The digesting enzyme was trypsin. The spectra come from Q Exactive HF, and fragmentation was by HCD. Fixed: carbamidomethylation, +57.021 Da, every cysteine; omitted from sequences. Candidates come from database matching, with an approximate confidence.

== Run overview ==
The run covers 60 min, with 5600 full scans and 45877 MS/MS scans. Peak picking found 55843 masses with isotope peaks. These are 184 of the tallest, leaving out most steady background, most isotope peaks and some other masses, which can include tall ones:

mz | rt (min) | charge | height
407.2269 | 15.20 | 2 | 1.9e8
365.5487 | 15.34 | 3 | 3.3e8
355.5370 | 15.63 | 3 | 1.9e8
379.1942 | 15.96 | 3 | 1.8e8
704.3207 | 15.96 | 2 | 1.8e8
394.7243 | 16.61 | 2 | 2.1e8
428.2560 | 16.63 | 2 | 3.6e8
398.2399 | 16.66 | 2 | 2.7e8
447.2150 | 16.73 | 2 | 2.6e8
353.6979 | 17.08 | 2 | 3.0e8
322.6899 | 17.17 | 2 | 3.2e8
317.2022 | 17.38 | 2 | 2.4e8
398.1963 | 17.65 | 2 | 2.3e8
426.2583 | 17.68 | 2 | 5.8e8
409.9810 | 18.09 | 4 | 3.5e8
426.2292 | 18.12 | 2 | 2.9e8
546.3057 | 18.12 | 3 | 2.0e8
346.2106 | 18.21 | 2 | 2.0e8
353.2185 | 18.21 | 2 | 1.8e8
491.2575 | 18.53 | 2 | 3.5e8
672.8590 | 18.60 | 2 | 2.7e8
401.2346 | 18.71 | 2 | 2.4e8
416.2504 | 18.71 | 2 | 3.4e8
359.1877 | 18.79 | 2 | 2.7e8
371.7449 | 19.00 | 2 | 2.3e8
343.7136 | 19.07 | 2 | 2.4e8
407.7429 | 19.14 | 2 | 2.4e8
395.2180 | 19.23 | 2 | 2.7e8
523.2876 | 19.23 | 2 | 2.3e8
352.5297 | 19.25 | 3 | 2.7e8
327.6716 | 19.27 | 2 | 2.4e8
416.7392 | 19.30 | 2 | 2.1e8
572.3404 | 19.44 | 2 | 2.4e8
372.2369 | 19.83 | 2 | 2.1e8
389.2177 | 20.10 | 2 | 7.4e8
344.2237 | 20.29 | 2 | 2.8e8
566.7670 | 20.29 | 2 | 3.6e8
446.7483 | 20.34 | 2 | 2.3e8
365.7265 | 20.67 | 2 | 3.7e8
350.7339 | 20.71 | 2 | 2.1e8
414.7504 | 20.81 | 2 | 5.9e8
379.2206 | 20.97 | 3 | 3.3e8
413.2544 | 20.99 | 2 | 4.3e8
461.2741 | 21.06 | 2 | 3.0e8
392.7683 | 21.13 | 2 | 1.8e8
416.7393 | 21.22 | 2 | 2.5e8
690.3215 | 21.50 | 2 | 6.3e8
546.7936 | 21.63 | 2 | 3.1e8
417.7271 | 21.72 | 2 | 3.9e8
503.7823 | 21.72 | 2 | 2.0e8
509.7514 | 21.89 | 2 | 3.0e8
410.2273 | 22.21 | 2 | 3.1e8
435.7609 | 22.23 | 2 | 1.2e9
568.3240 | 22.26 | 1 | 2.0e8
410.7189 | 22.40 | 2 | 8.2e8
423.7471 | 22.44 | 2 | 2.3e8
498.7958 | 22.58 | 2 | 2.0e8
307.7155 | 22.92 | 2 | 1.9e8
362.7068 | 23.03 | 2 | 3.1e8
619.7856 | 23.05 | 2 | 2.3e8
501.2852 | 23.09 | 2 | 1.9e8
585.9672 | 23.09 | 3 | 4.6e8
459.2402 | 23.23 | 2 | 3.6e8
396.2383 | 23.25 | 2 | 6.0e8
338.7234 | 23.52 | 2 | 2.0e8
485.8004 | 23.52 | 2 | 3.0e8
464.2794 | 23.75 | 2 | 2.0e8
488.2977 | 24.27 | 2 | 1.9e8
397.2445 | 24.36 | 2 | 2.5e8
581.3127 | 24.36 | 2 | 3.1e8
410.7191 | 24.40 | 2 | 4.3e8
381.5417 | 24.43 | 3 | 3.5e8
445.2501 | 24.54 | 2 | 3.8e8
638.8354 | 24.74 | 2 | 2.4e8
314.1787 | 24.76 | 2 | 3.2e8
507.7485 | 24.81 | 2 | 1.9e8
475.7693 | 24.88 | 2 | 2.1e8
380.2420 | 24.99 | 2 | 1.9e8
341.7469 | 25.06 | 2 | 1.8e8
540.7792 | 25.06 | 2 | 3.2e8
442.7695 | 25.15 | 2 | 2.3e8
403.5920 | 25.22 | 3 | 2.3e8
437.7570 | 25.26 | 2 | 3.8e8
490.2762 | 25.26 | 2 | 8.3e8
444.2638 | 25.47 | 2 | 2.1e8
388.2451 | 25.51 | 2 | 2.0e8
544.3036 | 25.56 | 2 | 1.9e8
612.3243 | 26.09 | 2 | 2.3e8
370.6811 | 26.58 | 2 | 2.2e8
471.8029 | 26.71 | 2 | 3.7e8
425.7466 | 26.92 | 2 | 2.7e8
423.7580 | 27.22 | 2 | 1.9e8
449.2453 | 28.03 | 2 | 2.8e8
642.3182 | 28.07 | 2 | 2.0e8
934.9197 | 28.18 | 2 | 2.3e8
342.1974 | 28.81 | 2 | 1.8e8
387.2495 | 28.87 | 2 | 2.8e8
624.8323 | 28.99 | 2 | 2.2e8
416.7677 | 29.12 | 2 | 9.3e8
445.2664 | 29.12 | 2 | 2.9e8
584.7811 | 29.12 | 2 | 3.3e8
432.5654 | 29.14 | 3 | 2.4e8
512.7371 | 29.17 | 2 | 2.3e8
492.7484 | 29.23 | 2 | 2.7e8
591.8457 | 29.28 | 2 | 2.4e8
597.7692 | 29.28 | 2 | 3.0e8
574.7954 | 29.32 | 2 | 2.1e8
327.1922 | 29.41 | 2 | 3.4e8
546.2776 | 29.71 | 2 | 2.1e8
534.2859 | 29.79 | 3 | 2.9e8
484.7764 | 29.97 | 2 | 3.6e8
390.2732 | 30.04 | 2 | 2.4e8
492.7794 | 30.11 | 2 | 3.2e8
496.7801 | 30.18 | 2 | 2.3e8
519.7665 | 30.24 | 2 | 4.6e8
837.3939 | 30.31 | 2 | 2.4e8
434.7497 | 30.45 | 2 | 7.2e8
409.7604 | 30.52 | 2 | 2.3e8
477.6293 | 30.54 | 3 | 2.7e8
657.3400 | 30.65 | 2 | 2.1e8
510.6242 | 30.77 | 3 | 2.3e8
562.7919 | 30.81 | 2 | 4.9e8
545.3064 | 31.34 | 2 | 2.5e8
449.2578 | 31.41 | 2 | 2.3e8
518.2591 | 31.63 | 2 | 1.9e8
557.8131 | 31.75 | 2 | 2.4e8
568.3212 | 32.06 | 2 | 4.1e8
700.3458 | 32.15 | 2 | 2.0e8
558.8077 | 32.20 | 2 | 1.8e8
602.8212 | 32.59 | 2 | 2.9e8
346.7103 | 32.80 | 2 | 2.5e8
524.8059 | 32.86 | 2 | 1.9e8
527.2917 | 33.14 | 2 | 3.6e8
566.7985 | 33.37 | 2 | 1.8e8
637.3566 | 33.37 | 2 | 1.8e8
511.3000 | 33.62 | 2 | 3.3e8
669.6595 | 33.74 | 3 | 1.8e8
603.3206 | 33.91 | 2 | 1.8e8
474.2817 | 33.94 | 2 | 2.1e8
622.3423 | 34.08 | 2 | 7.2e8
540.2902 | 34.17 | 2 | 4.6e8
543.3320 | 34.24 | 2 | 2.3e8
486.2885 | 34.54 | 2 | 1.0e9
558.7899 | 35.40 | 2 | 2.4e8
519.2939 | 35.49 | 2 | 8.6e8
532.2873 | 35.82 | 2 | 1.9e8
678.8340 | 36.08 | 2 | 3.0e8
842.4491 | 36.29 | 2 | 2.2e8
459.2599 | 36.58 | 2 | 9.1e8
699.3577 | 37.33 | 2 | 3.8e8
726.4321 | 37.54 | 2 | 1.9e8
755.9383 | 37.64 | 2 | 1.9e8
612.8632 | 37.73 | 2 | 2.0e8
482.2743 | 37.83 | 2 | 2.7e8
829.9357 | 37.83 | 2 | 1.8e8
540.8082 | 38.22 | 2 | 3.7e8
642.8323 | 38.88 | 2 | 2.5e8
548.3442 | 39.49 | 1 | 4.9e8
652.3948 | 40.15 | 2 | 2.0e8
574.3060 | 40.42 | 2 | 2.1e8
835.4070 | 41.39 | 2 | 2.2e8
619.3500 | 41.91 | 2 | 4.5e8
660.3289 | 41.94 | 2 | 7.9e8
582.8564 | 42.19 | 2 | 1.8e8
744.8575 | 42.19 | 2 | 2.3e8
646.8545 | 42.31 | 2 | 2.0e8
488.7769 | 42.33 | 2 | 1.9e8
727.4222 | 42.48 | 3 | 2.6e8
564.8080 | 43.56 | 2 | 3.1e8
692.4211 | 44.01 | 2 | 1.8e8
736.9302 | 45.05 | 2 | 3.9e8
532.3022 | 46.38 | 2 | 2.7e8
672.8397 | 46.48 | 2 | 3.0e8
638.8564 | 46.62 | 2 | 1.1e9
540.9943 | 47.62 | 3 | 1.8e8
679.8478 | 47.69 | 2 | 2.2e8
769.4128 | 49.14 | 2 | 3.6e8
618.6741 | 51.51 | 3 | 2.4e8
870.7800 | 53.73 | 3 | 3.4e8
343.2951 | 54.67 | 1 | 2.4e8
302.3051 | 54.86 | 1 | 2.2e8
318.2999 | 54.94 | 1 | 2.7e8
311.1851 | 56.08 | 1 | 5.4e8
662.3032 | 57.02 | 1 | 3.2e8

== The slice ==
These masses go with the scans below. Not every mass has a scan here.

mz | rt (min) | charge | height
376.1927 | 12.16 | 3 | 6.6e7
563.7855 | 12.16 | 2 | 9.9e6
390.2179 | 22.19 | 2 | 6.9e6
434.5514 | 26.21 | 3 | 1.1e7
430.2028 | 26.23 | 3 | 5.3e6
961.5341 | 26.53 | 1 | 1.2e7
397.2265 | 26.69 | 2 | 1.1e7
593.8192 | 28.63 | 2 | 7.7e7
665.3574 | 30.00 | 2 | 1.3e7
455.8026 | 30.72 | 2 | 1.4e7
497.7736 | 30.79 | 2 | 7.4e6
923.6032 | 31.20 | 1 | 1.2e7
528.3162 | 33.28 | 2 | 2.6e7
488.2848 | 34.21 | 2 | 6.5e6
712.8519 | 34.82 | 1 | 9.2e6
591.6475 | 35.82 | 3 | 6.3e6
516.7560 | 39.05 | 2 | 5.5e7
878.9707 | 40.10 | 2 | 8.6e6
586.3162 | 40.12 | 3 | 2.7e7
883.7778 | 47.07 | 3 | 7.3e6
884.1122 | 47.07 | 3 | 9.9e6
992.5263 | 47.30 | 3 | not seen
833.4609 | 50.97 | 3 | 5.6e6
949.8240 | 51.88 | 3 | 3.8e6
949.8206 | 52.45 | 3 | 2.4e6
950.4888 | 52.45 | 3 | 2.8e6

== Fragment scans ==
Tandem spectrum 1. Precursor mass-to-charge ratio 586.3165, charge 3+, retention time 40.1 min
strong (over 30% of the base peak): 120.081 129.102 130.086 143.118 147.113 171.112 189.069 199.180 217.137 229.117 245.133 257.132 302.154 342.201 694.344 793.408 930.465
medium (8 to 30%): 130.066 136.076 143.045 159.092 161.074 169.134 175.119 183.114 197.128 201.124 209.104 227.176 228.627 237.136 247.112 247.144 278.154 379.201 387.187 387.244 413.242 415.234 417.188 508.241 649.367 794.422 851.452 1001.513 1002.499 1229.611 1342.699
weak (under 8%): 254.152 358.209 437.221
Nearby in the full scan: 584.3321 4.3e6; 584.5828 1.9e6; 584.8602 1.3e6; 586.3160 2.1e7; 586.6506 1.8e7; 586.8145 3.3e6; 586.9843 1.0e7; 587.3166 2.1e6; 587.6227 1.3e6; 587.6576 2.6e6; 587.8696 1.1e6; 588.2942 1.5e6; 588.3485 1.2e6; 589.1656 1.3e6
Interpretation: LGMIIDLAHVSVETMK
ID confidence: firm, 99%
Peak labels:
129.10 y1-H2O
130.09 y1-NH3
143.12 a2
147.11 y1
161.07 int GM-CO
171.11 b2
189.07 int GM
199.18 int II-CO
201.12 int ID-CO
209.10 int AH
217.14 int MI-CO
227.18 int II
229.12 int ID
237.14 int HV
245.13 int MI
278.15 y2
302.15 b3
342.20 int IID
379.20 y3
387.24 a4
415.23 b4
508.24 y4
694.34 y6
793.41 y7
930.47 y8
1001.51 y9
1229.61 y11
1342.70 y12

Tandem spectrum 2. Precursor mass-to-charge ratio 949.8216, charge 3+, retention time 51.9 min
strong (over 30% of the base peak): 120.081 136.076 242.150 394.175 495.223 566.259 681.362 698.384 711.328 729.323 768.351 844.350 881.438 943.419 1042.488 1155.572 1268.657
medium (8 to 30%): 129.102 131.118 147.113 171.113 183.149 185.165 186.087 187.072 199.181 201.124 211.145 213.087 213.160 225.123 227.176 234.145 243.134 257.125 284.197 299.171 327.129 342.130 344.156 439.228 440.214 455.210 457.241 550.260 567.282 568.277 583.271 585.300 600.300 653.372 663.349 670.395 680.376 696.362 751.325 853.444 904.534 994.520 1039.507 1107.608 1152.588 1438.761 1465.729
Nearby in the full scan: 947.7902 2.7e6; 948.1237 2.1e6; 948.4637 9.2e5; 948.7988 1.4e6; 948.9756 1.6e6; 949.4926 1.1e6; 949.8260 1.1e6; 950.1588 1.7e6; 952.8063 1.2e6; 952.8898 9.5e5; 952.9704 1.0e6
Interpretation: LQTNGALPDELQQGLLLVVDYATCSK isolated at M+1
ID confidence: good, 85%
Other possibilities: LQTNGALPDELQ[Deamidated]QGLLLVVDYATCSK [speculative, 5%]; LQTNGALPDELQQ[Deamidated]GLLLVVDYATCSK [speculative, 5%]
The 1 Da shift has two readings: isotope or deamidation.
Peak labels, taking the likeliest candidate:
129.10 y1-H2O
136.08 Imm-Y
147.11 y1
171.11 int GL
183.15 int LP-CO
185.17 int LV-CO
186.09 int QG
199.18 int LL-CO
211.15 int LP
213.09 int PD
213.16 int LV
225.12 b2-NH3
227.18 int LL
234.15 y2
242.15 b2
243.13 int EL
257.13 int QQ
284.20 int GLL
299.17 int QGL
342.13 int PDE
344.16 int QTN
394.18 y3
439.23 b4-H2O
440.21 b4-NH3
457.24 b4
495.22 y4
566.26 y5
568.28 b6-NH3
583.27 int PDELQ
585.30 b6
680.38 b7-H2O
681.36 b7-NH3
698.38 b7
711.33 int PDELQQ
729.32 y6
844.35 y7
943.42 y8
1039.51 b10
1042.49 y9
1152.59 b11
1155.57 y10
1268.66 y11
1438.76 y13
1465.73 b14

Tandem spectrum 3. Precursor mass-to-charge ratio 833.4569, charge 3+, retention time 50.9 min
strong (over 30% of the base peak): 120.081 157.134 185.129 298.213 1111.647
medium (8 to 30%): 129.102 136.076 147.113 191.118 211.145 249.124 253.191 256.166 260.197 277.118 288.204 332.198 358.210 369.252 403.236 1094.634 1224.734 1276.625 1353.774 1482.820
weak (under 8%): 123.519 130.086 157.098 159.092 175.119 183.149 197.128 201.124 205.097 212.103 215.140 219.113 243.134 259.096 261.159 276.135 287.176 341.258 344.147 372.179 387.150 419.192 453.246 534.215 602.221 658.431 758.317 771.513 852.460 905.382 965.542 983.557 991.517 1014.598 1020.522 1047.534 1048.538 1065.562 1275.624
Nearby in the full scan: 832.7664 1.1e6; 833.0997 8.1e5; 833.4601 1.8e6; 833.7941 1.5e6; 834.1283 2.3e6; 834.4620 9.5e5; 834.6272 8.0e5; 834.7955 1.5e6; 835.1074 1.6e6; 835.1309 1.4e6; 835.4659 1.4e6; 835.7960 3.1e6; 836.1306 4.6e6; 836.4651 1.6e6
Interpretation: LALAFGVDDLEEIPNELREILK isolated at M+1
ID confidence: tentative, 50%
Other possibilities: LALAFGVDDIEEIPNELREILK isolated at M+1 [tentative, 50%]
I/L variants: identical fragment masses.
Peak labels, taking the likeliest candidate:
120.08 Imm-F
129.10 y1-H2O
130.09 y1-NH3
147.11 y1
157.10 int GV
157.13 a2
183.15 int IP-CO
185.13 b2
191.12 int AF-CO
205.10 int FG
211.15 int IP
212.10 int PN
215.14 int LE-CO
219.11 int AF
243.13 int LE
256.17 int ALA
260.20 y2
276.14 int AFG
298.21 b3
332.20 int LAF
341.26 a4
344.15 int DDL
369.25 b4
372.18 int LEE
387.15 int GVDD
403.24 int ALAF
419.19 int FGVD
658.43 y5
771.51 y6
991.52 y17++
1014.60 y8
1094.63 y9-NH3
1111.65 y9
1224.73 y10
1353.77 y11
1482.82 y12

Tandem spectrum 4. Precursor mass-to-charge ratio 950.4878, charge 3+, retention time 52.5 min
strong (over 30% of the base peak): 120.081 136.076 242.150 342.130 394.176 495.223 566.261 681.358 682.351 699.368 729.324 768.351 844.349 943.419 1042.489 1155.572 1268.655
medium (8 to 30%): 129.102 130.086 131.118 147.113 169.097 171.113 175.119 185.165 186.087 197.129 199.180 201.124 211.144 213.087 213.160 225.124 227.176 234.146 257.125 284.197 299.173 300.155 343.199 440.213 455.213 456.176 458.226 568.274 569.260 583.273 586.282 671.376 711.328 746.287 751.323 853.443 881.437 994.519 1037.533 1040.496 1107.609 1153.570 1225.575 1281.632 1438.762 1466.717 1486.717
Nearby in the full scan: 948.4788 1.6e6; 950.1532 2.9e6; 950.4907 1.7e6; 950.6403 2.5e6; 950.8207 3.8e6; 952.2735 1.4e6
Interpretation: LQTN[Deamidated]GALPDELQQGLLLVVDYATCSK isolated at M+2
ID confidence: good, 90%
Peak labels:
129.10 y1-H2O
130.09 y1-NH3
136.08 Imm-Y
147.11 y1
171.11 int GL
185.17 int LV-CO
186.09 int QG
199.18 int LL-CO
211.14 int LP
213.09 int PD
213.16 int LV
225.12 b2-NH3
227.18 int LL
234.15 y2
242.15 b2
257.13 int QQ
284.20 int GLL
299.17 int QGL
342.13 int PDE
343.20 b3
394.18 y3
440.21 b4-H2O
455.21 int LPDE
458.23 b4
495.22 y4
566.26 y5
568.27 b6-H2O
569.26 b6-NH3
583.27 int PDELQ
586.28 b6
671.38 a7
681.36 b7-H2O
699.37 b7
711.33 int PDELQQ
729.32 y6
844.35 y7
943.42 y8
1040.50 b10
1042.49 y9
1153.57 b11
1155.57 y10
1268.66 y11
1281.63 b12
1438.76 y13
1466.72 b14

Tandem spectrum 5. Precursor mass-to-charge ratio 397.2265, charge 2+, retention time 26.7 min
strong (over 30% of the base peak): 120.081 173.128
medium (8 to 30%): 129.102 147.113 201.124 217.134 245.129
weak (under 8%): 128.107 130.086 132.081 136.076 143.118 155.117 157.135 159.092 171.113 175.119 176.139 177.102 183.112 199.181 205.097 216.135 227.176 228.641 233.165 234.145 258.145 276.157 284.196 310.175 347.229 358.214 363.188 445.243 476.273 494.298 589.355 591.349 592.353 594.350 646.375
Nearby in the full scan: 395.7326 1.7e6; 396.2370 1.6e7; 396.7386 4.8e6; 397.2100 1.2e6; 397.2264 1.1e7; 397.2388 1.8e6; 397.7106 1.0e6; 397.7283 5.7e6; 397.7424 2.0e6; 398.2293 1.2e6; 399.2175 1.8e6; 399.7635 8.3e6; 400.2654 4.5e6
Interpretation: FGLLSEK
ID confidence: firm, 99%
Peak labels:
120.08 Imm-F
129.10 y1-H2O
130.09 y1-NH3
143.12 int GL-CO
147.11 y1
171.11 int GL
173.13 int LS-CO
177.10 a2
183.11 int LS-H2O
199.18 int LL-CO
201.12 int LS
205.10 b2
227.18 int LL
258.15 y2-H2O
276.16 y2
284.20 int GLL
363.19 y3
476.27 y4
589.36 y5
646.38 y6

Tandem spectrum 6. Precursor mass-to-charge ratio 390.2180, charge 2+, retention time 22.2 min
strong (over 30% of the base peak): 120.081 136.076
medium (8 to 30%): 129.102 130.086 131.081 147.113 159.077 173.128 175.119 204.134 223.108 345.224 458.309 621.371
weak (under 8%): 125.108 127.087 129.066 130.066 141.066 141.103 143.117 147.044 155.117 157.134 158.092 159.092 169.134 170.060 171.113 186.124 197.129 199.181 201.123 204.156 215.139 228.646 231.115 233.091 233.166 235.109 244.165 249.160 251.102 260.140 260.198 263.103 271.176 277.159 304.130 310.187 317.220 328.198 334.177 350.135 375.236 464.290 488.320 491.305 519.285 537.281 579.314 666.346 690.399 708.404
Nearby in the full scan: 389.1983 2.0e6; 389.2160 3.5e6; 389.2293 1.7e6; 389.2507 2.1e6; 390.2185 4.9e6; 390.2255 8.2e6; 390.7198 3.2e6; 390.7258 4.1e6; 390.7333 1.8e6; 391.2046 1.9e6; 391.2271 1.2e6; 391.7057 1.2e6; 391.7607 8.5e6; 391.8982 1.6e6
Interpretation: unknown

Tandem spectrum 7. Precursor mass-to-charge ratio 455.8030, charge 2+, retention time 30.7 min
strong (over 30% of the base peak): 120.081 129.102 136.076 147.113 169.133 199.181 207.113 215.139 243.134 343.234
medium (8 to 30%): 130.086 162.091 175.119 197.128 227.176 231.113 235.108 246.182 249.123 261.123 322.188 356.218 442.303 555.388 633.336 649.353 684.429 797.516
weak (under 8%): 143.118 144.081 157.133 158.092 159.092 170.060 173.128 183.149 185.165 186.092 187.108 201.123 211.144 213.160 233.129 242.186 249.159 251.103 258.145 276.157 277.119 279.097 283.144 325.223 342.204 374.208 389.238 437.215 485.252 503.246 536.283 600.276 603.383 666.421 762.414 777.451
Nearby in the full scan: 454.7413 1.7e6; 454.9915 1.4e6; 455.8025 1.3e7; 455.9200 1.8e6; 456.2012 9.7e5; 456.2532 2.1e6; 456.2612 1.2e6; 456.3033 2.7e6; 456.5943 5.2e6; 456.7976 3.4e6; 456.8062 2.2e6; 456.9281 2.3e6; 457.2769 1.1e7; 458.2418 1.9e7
Interpretation: ILEIVPVK
ID confidence: firm, 99%
Peak labels:
129.10 y1-H2O
130.09 y1-NH3
147.11 y1
199.18 a2
227.18 b2
246.18 y2
325.22 y3-H2O
342.20 int EIV
343.23 y3
356.22 b3
442.30 y4
555.39 y5
666.42 y6-H2O
684.43 y6
797.52 y7

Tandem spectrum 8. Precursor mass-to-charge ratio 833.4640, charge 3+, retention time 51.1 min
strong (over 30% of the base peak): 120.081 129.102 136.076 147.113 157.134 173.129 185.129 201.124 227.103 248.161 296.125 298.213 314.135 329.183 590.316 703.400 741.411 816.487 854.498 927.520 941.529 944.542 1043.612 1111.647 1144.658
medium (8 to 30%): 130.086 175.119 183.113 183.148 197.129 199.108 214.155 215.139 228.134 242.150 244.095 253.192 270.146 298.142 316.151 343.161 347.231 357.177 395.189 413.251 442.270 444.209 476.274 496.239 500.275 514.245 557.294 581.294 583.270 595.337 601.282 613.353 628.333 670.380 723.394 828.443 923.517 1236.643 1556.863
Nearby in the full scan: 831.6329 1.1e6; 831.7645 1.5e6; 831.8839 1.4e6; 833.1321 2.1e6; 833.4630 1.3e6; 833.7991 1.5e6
Interpretation: LALAFGVDDLEEIPNELREILK isolated at M+1
ID confidence: speculative, 30%
Other possibilities: LALAFGVDDIEEIPNELREILK isolated at M+1 [speculative, 30%]
I/L variants: identical fragment masses.
Peak labels, taking the likeliest candidate:
120.08 Imm-F
129.10 y1-H2O
130.09 y1-NH3
147.11 y1
157.13 a2
185.13 b2
298.21 b3
357.18 int NEL
442.27 y7-NH3++
1111.65 y9

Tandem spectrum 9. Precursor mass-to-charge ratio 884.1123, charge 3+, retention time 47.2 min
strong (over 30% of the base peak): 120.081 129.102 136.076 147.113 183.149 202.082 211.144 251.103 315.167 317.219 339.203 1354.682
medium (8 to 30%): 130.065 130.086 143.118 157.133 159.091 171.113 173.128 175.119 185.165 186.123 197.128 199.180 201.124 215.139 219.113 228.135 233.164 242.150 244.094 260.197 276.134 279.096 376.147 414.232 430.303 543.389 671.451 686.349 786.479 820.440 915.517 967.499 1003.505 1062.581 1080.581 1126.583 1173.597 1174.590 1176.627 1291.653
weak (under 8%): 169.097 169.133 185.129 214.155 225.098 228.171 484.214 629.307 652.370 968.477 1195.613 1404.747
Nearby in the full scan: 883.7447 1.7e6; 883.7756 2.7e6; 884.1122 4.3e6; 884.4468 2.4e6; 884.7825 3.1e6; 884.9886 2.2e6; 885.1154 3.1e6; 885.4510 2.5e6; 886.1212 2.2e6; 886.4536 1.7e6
Interpretation: DYPLQIGSHSFIDNFEDQLIGLK isolated at M+1
ID confidence: firm, 99%
Peak labels:
120.08 Imm-F
129.10 y1-H2O
130.09 y1-NH3
136.08 Imm-Y
143.12 int IG-CO
147.11 y1
171.11 int IG
183.15 int PL-CO
211.14 int PL
214.16 int LQ-CO
225.10 int SH
242.15 int LQ
244.09 int DQ
251.10 a2
260.20 y2
279.10 b2
317.22 y3
339.20 int PLQ
376.15 b3
430.30 y4
543.39 y5
671.45 y6
786.48 y7
915.52 y8
1062.58 y9
1176.63 y10
1291.65 y11
1404.75 y12

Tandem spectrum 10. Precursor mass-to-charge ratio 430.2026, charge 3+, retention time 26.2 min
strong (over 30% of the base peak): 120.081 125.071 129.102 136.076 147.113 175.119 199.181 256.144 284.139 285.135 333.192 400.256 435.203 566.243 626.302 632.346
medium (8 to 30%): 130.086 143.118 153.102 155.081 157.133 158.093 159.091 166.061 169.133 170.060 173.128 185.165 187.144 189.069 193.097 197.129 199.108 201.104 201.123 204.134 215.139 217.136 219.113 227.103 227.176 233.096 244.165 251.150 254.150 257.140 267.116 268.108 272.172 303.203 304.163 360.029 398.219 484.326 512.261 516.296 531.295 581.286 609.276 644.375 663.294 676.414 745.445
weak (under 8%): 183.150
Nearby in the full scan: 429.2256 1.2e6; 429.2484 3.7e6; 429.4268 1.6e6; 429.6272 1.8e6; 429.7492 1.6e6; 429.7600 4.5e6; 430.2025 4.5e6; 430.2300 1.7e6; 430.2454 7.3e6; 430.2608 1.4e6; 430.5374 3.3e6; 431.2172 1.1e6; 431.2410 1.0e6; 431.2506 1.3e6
Interpretation: FHLNNPMMER
ID confidence: firm, 99%
Peak labels:
120.08 Imm-F
158.09 y1-NH3
175.12 y1
257.14 a2
285.14 b2
304.16 y2
398.22 b3
435.20 y3
512.26 b4
566.24 y4
609.28 b5-NH3
626.30 b5
663.29 y5

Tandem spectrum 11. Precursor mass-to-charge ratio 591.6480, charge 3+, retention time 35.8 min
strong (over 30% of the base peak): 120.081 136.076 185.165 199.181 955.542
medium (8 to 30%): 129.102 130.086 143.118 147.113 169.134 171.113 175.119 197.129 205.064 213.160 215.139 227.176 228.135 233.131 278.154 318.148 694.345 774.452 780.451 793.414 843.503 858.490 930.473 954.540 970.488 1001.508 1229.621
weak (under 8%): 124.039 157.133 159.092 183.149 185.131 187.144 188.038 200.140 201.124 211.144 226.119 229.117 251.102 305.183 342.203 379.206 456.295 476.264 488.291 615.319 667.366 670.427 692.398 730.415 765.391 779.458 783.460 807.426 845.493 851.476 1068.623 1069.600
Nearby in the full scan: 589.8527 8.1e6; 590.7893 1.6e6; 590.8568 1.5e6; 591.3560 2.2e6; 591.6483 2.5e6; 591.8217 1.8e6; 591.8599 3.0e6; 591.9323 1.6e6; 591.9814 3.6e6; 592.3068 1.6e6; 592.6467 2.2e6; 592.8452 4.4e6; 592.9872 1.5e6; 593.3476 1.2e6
Relative to scan 1, this peptide measures about 15.99 Da heavier. Recurring here: scan 1's y1, y2, y3, y6, y7, y8, y9 and y11. Shifted by that mass: scan 1's b3 to 318.15.
Interpretation: LGM[Oxidation]IIDLAHVSVETMK
ID confidence: firm, 99%
Peak labels:
129.10 y1-H2O
130.09 y1-NH3
143.12 a2
147.11 y1
171.11 b2
278.15 y2
318.15 b3
342.20 int IID
379.21 y3
615.32 y11++
694.35 y6
793.41 y7
930.47 y8
1001.51 y9
1229.62 y11

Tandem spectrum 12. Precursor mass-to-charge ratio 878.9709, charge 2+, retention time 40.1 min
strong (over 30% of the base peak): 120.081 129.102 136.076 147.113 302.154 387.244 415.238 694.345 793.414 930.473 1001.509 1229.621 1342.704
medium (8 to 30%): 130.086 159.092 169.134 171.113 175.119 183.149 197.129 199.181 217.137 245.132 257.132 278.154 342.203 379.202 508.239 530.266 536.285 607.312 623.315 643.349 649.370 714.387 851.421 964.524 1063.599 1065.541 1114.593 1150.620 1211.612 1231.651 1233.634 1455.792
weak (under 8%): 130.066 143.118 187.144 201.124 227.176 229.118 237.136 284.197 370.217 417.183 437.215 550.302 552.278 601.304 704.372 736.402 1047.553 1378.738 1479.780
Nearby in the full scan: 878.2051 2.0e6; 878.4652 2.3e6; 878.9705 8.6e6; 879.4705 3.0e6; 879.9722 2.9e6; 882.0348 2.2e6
The same neutral mass as scan 1, in a different charge state and at about the same time. Shared peaks include scan 1's y3, y4, y6, y7, y8, y9, y11 and y12.
Interpretation: LGMIIDLAHVSVETMK
ID confidence: firm, 99%
Peak labels:
129.10 y1-H2O
130.09 y1-NH3
143.12 a2
147.11 y1
171.11 b2
199.18 int II-CO
201.12 int ID-CO
217.14 int MI-CO
227.18 int II
229.12 int ID
237.14 int HV
245.13 int MI
278.15 y2
302.15 b3
342.20 int IID
379.20 y3
387.24 a4
415.24 b4
437.22 int DLAH
508.24 y4
607.31 y5
643.35 b6
694.35 y6
793.41 y7
930.47 y8
964.52 b9
1001.51 y9
1063.60 b10
1114.59 y10
1150.62 b11
1211.61 y11-H2O
1229.62 y11
1342.70 y12
1378.74 b13
1455.79 y13
1479.78 b14

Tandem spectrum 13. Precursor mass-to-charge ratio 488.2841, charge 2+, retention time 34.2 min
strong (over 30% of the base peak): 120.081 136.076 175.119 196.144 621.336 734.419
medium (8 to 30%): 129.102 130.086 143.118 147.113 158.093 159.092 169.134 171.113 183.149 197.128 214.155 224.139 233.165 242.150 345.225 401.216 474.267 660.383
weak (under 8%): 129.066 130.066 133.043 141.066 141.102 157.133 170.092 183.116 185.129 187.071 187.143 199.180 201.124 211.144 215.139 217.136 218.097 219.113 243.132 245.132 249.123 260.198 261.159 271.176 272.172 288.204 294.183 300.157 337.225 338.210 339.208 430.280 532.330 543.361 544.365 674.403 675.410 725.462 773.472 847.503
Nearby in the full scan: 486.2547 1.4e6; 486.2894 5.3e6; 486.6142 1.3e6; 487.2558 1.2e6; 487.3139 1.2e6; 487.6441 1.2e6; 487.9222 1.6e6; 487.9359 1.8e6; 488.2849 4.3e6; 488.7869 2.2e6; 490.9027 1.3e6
Interpretation: QLLFEGLR
ID confidence: firm, 99%
Peak labels:
120.08 Imm-F
143.12 int GL-CO
158.09 y1-NH3
171.11 int GL
175.12 y1
187.07 int EG
214.16 a2
224.14 b2-H2O
233.17 int LF-CO
242.15 b2
261.16 int LF
271.18 y2-NH3
288.20 y2
300.16 int EGL
337.23 b3-H2O
338.21 b3-NH3
345.23 y3
474.27 y4
621.34 y5
734.42 y6
847.50 y7

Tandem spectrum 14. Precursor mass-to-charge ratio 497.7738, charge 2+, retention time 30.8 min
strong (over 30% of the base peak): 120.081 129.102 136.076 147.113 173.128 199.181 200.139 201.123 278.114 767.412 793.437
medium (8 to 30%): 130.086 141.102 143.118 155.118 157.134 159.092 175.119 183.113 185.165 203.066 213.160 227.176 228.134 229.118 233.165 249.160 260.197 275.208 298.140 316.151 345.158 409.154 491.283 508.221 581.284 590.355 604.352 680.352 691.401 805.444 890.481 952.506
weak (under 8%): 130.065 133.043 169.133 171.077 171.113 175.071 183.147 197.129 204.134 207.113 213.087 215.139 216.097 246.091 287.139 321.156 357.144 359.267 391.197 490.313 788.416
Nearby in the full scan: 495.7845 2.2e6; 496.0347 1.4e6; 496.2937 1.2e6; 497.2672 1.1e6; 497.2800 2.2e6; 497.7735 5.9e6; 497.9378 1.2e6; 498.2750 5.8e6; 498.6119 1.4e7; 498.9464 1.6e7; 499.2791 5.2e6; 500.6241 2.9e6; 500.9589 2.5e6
Interpretation: NLYNMVIK
ID confidence: firm, 99%
Peak labels:
129.10 y1-H2O
130.09 y1-NH3
136.08 Imm-Y
147.11 y1
200.14 a2
228.13 b2
260.20 y2
345.16 int NMV
359.27 y3
391.20 b3
409.15 int YNM
508.22 int YNMV
604.35 y5
767.41 y6

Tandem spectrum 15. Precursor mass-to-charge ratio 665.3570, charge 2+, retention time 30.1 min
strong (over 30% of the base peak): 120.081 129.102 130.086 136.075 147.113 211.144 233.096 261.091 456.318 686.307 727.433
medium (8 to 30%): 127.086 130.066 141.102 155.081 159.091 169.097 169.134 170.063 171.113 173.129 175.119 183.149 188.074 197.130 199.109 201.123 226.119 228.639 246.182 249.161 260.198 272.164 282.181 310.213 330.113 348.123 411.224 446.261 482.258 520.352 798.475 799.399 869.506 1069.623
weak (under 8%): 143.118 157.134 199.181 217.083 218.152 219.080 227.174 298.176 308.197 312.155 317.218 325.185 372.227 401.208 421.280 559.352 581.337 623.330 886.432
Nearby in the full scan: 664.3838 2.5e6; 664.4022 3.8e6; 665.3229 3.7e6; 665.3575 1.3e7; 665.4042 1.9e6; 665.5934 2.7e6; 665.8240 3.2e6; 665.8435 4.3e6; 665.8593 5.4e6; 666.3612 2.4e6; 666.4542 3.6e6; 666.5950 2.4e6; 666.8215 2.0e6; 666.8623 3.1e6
Interpretation: MESLAAPAIEAVK
ID confidence: firm, 99%
Peak labels:
129.10 y1-H2O
130.09 y1-NH3
147.11 y1
233.10 a2
246.18 y2
261.09 b2
282.18 int PAI
317.22 y3
330.11 b3-H2O
348.12 b3
411.22 int PAIE
446.26 y4
482.26 int PAIEA
559.35 y5
727.43 y7
798.48 y8
869.51 y9
1069.62 y11

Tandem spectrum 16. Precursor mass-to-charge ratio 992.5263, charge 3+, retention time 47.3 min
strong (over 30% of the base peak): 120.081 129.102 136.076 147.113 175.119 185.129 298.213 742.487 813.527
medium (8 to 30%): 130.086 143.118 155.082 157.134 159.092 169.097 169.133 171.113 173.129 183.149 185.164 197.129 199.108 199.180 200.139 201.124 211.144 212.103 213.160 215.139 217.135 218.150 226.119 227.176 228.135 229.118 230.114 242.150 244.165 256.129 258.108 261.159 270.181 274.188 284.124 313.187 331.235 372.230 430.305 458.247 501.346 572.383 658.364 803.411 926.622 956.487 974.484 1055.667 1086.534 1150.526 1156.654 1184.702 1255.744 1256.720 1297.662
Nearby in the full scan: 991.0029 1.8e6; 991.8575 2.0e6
Interpretation: ALILCSPSNPTGSVYTQEELAGLAAVLAK isolated at M+2
ID confidence: firm, 98%
Peak labels:
129.10 y1-H2O
130.09 y1-NH3
136.08 Imm-Y
147.11 y1
157.13 a2
185.13 b2
200.14 y2-H2O
201.12 y2-NH3
218.15 y2
242.15 int LAG
256.13 int PTG
298.21 b3
313.19 int AGLA
331.24 y3
430.31 y4
501.35 y5
572.38 y6
658.36 b6
742.49 y8
813.53 y9
926.62 y10
956.49 b9
1055.67 y11
1184.70 y12

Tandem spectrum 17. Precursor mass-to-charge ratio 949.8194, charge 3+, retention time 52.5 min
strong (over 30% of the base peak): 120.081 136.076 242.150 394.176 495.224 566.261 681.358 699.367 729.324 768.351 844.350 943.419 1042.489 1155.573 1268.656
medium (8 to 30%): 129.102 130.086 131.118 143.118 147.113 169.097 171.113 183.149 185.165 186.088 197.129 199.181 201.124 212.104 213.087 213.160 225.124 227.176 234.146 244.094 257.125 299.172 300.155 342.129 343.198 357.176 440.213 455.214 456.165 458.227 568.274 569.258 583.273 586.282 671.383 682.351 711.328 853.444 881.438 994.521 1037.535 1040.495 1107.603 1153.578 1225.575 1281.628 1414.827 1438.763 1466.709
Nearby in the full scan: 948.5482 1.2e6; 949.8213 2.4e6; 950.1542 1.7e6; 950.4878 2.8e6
Interpretation: LQTN[Deamidated]GALPDELQQGLLLVVDYATCSK
ID confidence: firm, 99%
Peak labels:
129.10 y1-H2O
130.09 y1-NH3
136.08 Imm-Y
143.12 int GL-CO
147.11 y1
171.11 int GL
185.17 int LV-CO
186.09 int QG
199.18 int LL-CO
213.09 int PD
213.16 int LV
225.12 b2-NH3
227.18 int LL
234.15 y2
242.15 b2
244.09 int N[Deamidated]GA
257.13 int QQ
299.17 int QGL
342.13 int PDE
343.20 b3
357.18 int N[Deamidated]GAL
394.18 y3
440.21 b4-H2O
455.21 int LPDE
458.23 b4
495.22 y4
566.26 y5
568.27 b6-H2O
569.26 b6-NH3
583.27 int PDELQ
586.28 b6
681.36 b7-H2O
699.37 b7
711.33 int PDELQQ
729.32 y6
844.35 y7
943.42 y8
1040.50 b10
1042.49 y9
1153.58 b11
1155.57 y10
1268.66 y11
1281.63 b12
1438.76 y13
1466.71 b14

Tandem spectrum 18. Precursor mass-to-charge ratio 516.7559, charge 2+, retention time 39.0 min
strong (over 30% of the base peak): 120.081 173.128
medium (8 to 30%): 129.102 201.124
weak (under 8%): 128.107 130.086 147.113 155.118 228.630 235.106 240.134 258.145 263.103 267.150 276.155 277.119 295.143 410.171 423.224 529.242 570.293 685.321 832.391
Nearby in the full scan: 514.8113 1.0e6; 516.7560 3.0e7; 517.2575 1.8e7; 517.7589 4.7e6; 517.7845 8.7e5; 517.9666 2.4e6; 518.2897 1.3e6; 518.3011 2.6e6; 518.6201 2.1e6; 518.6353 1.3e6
Interpretation: TVFDFFEK
ID confidence: firm, 99%
Peak labels:
120.08 Imm-F
129.10 y1-H2O
130.09 y1-NH3
147.11 y1
173.13 a2
201.12 b2
235.11 int FD-CO
258.15 y2-H2O
263.10 int FD
267.15 int FF-CO
276.16 y2
277.12 int FE
295.14 int FF
410.17 int FDF
423.22 y3
570.29 y4
685.32 y5
832.39 y6

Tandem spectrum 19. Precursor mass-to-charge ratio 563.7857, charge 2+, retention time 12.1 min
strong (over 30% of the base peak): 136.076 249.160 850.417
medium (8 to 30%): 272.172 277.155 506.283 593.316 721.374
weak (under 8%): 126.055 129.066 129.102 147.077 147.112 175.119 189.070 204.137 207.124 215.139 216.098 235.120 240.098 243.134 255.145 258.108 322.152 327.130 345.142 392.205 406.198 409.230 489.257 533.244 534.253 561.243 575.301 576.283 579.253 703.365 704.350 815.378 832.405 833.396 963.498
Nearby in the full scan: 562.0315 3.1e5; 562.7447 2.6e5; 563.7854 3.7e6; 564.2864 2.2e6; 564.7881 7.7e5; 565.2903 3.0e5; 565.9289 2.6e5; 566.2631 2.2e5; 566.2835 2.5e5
Interpretation: YIEQSPHPR
ID confidence: firm, 99%
Peak labels:
136.08 Imm-Y
175.12 y1
207.12 int PH-CO
215.14 int IE-CO
216.10 int QS
235.12 int PH
240.10 int EQ-H2O
243.13 int IE
249.16 a2
255.15 y2-NH3
258.11 int EQ
272.17 y2
277.16 b2
322.15 int SPH
327.13 int EQS-H2O
345.14 int EQS
392.21 y3-NH3
406.20 b3
409.23 y3
489.26 y4-NH3
506.28 y4
534.25 b4
575.30 y5-H2O
576.28 y5-NH3
593.32 y5
703.37 y6-H2O
704.35 y6-NH3
721.37 y6
832.41 y7-H2O
833.40 y7-NH3
850.42 y7
963.50 y8

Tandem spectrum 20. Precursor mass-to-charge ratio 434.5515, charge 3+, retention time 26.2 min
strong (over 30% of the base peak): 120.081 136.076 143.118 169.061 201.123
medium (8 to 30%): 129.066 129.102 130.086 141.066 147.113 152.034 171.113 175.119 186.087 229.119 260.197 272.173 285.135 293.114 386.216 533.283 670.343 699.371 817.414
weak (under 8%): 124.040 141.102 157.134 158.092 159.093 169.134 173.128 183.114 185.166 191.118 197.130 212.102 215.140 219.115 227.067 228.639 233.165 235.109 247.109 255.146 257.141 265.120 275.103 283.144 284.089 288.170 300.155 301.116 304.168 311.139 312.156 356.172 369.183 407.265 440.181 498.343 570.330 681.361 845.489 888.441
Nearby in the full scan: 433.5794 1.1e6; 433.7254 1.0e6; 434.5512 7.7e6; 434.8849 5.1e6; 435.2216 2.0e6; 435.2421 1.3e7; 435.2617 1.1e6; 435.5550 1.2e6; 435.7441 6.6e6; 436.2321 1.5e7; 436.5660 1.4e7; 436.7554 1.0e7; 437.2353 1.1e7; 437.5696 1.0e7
Interpretation: GQDIAFHFNPR
ID confidence: firm, 99%
Peak labels:
120.08 Imm-F
158.09 a2
169.06 b2-NH3
175.12 y1
186.09 b2
255.15 y2-NH3
272.17 y2
284.09 b3-NH3
301.12 b3
356.17 int AFH
369.18 y3-NH3
386.22 y3
533.28 y4
670.34 y5
817.41 y6
888.44 y7
Further peaks fit a co-eluting peptide: AVEYFIK (2+, m/z 435.24): y1 147.11, b2 171.11, y2 260.20, b3 300.16, y3 407.27, y4 570.33, y5 699.37

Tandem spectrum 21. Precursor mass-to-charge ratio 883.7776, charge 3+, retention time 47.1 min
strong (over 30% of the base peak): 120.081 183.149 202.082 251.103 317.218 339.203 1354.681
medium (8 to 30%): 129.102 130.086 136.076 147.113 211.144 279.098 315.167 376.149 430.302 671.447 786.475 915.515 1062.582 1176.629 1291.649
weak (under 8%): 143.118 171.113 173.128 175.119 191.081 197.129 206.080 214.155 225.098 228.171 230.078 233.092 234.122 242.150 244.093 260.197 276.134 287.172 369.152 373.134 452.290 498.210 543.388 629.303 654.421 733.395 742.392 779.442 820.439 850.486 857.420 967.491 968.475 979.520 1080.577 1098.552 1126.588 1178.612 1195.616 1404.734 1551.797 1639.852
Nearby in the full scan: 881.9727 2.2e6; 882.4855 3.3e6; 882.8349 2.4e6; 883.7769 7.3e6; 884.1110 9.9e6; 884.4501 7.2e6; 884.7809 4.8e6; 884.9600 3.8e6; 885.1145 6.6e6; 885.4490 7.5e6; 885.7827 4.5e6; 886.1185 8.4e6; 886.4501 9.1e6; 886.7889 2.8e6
Interpretation: DYPLQIGSHSFIDNFEDQLIGLK
ID confidence: firm, 99%
Peak labels:
120.08 Imm-F
129.10 y1-H2O
130.09 y1-NH3
136.08 Imm-Y
143.12 int IG-CO
147.11 y1
171.11 int IG
183.15 int PL-CO
202.08 int DN-CO
211.14 int PL
214.16 int LQ-CO
225.10 int SH
230.08 int DN
242.15 int LQ
244.09 int DQ
251.10 a2
260.20 y2
279.10 b2
317.22 y3
339.20 int PLQ
369.15 int GSHS
373.13 int EDQ
376.15 b3
430.30 y4
452.29 int PLQI
543.39 y5
654.42 y6-NH3
671.45 y6
786.48 y7
915.52 y8
1062.58 y9
1176.63 y10
1291.65 y11
1404.73 y12
1551.80 y13

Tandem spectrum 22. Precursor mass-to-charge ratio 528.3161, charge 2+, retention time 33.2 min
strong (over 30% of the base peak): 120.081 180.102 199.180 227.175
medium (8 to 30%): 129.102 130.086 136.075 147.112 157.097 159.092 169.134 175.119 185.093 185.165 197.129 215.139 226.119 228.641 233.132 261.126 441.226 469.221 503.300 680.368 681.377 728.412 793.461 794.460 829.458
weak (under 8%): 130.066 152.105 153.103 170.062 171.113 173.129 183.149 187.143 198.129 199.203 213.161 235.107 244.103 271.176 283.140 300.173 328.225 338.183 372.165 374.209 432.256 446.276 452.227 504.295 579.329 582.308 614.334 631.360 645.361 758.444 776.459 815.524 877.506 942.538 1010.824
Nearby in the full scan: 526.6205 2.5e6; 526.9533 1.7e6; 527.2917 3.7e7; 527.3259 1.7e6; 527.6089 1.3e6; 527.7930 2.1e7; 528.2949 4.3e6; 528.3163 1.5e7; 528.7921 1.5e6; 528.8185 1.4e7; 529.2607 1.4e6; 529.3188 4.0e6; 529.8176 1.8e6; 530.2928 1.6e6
Interpretation: ILTPQGWLK
ID confidence: firm, 99%
Peak labels:
129.10 y1-H2O
130.09 y1-NH3
147.11 y1
159.09 Imm-W
199.18 a2
227.18 b2
283.14 int PQG
328.23 b3
372.17 int QGW
446.28 y3
469.22 int PQGW
503.30 y4
582.31 int PQGWL
614.33 y5-NH3
631.36 y5
728.41 y6
829.46 y7
942.54 y8

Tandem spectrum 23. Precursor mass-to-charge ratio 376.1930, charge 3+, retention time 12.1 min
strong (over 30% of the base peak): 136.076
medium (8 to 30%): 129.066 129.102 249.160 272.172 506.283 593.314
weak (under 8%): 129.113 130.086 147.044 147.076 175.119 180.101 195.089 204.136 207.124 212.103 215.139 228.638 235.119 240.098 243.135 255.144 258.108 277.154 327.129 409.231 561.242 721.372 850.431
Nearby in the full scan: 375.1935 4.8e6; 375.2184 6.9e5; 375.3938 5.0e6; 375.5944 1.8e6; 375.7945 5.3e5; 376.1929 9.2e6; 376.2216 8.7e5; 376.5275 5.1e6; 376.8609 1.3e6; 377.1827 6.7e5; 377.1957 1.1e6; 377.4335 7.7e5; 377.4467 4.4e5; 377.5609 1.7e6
The same neutral mass as scan 19, at another charge and at about the same time. Shared peaks include that scan's b2, y1, y2, y3, y4, y5 and y6.
Interpretation: YIEQSPHPR
ID confidence: firm, 99%
Peak labels:
129.11 Imm-R
136.08 Imm-Y
175.12 y1
207.12 int PH-CO
215.14 int IE-CO
235.12 int PH
240.10 int EQ-H2O
243.14 int IE
249.16 a2
255.14 y2-NH3
258.11 int EQ
272.17 y2
277.15 b2
409.23 y3
506.28 y4
593.31 y5
721.37 y6

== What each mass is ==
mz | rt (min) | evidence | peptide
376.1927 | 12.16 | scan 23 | YIEQSPHPR
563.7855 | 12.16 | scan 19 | YIEQSPHPR
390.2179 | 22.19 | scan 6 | no label
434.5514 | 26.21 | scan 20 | GQDIAFHFNPR
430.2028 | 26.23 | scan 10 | FHLNNPMMER
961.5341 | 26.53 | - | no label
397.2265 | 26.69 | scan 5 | FGLLSEK
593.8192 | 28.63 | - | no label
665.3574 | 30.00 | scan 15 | MESLAAPAIEAVK
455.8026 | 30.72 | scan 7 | ILEIVPVK
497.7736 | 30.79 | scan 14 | NLYNMVIK
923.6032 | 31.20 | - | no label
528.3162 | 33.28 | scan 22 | ILTPQGWLK
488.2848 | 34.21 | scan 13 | QLLFEGLR
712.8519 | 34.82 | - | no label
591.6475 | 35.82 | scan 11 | LGM[Oxidation]IIDLAHVSVETMK
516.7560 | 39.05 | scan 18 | TVFDFFEK
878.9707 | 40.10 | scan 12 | LGMIIDLAHVSVETMK
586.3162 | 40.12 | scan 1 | LGMIIDLAHVSVETMK
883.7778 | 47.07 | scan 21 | DYPLQIGSHSFIDNFEDQLIGLK
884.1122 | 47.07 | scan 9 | DYPLQIGSHSFIDNFEDQLIGLK isolated at M+1
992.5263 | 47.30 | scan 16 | ALILCSPSNPTGSVYTQEELAGLAAVLAK isolated at M+2
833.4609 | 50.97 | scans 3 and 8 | LALAFGVDDLEEIPNELREILK isolated at M+1 (I or L uncertain)
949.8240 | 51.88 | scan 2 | LQTNGALPDELQQGLLLVVDYATCSK isolated at M+1
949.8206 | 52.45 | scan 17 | LQTN[Deamidated]GALPDELQQGLLLVVDYATCSK
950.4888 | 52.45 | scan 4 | LQTN[Deamidated]GALPDELQQGLLLVVDYATCSK isolated at M+2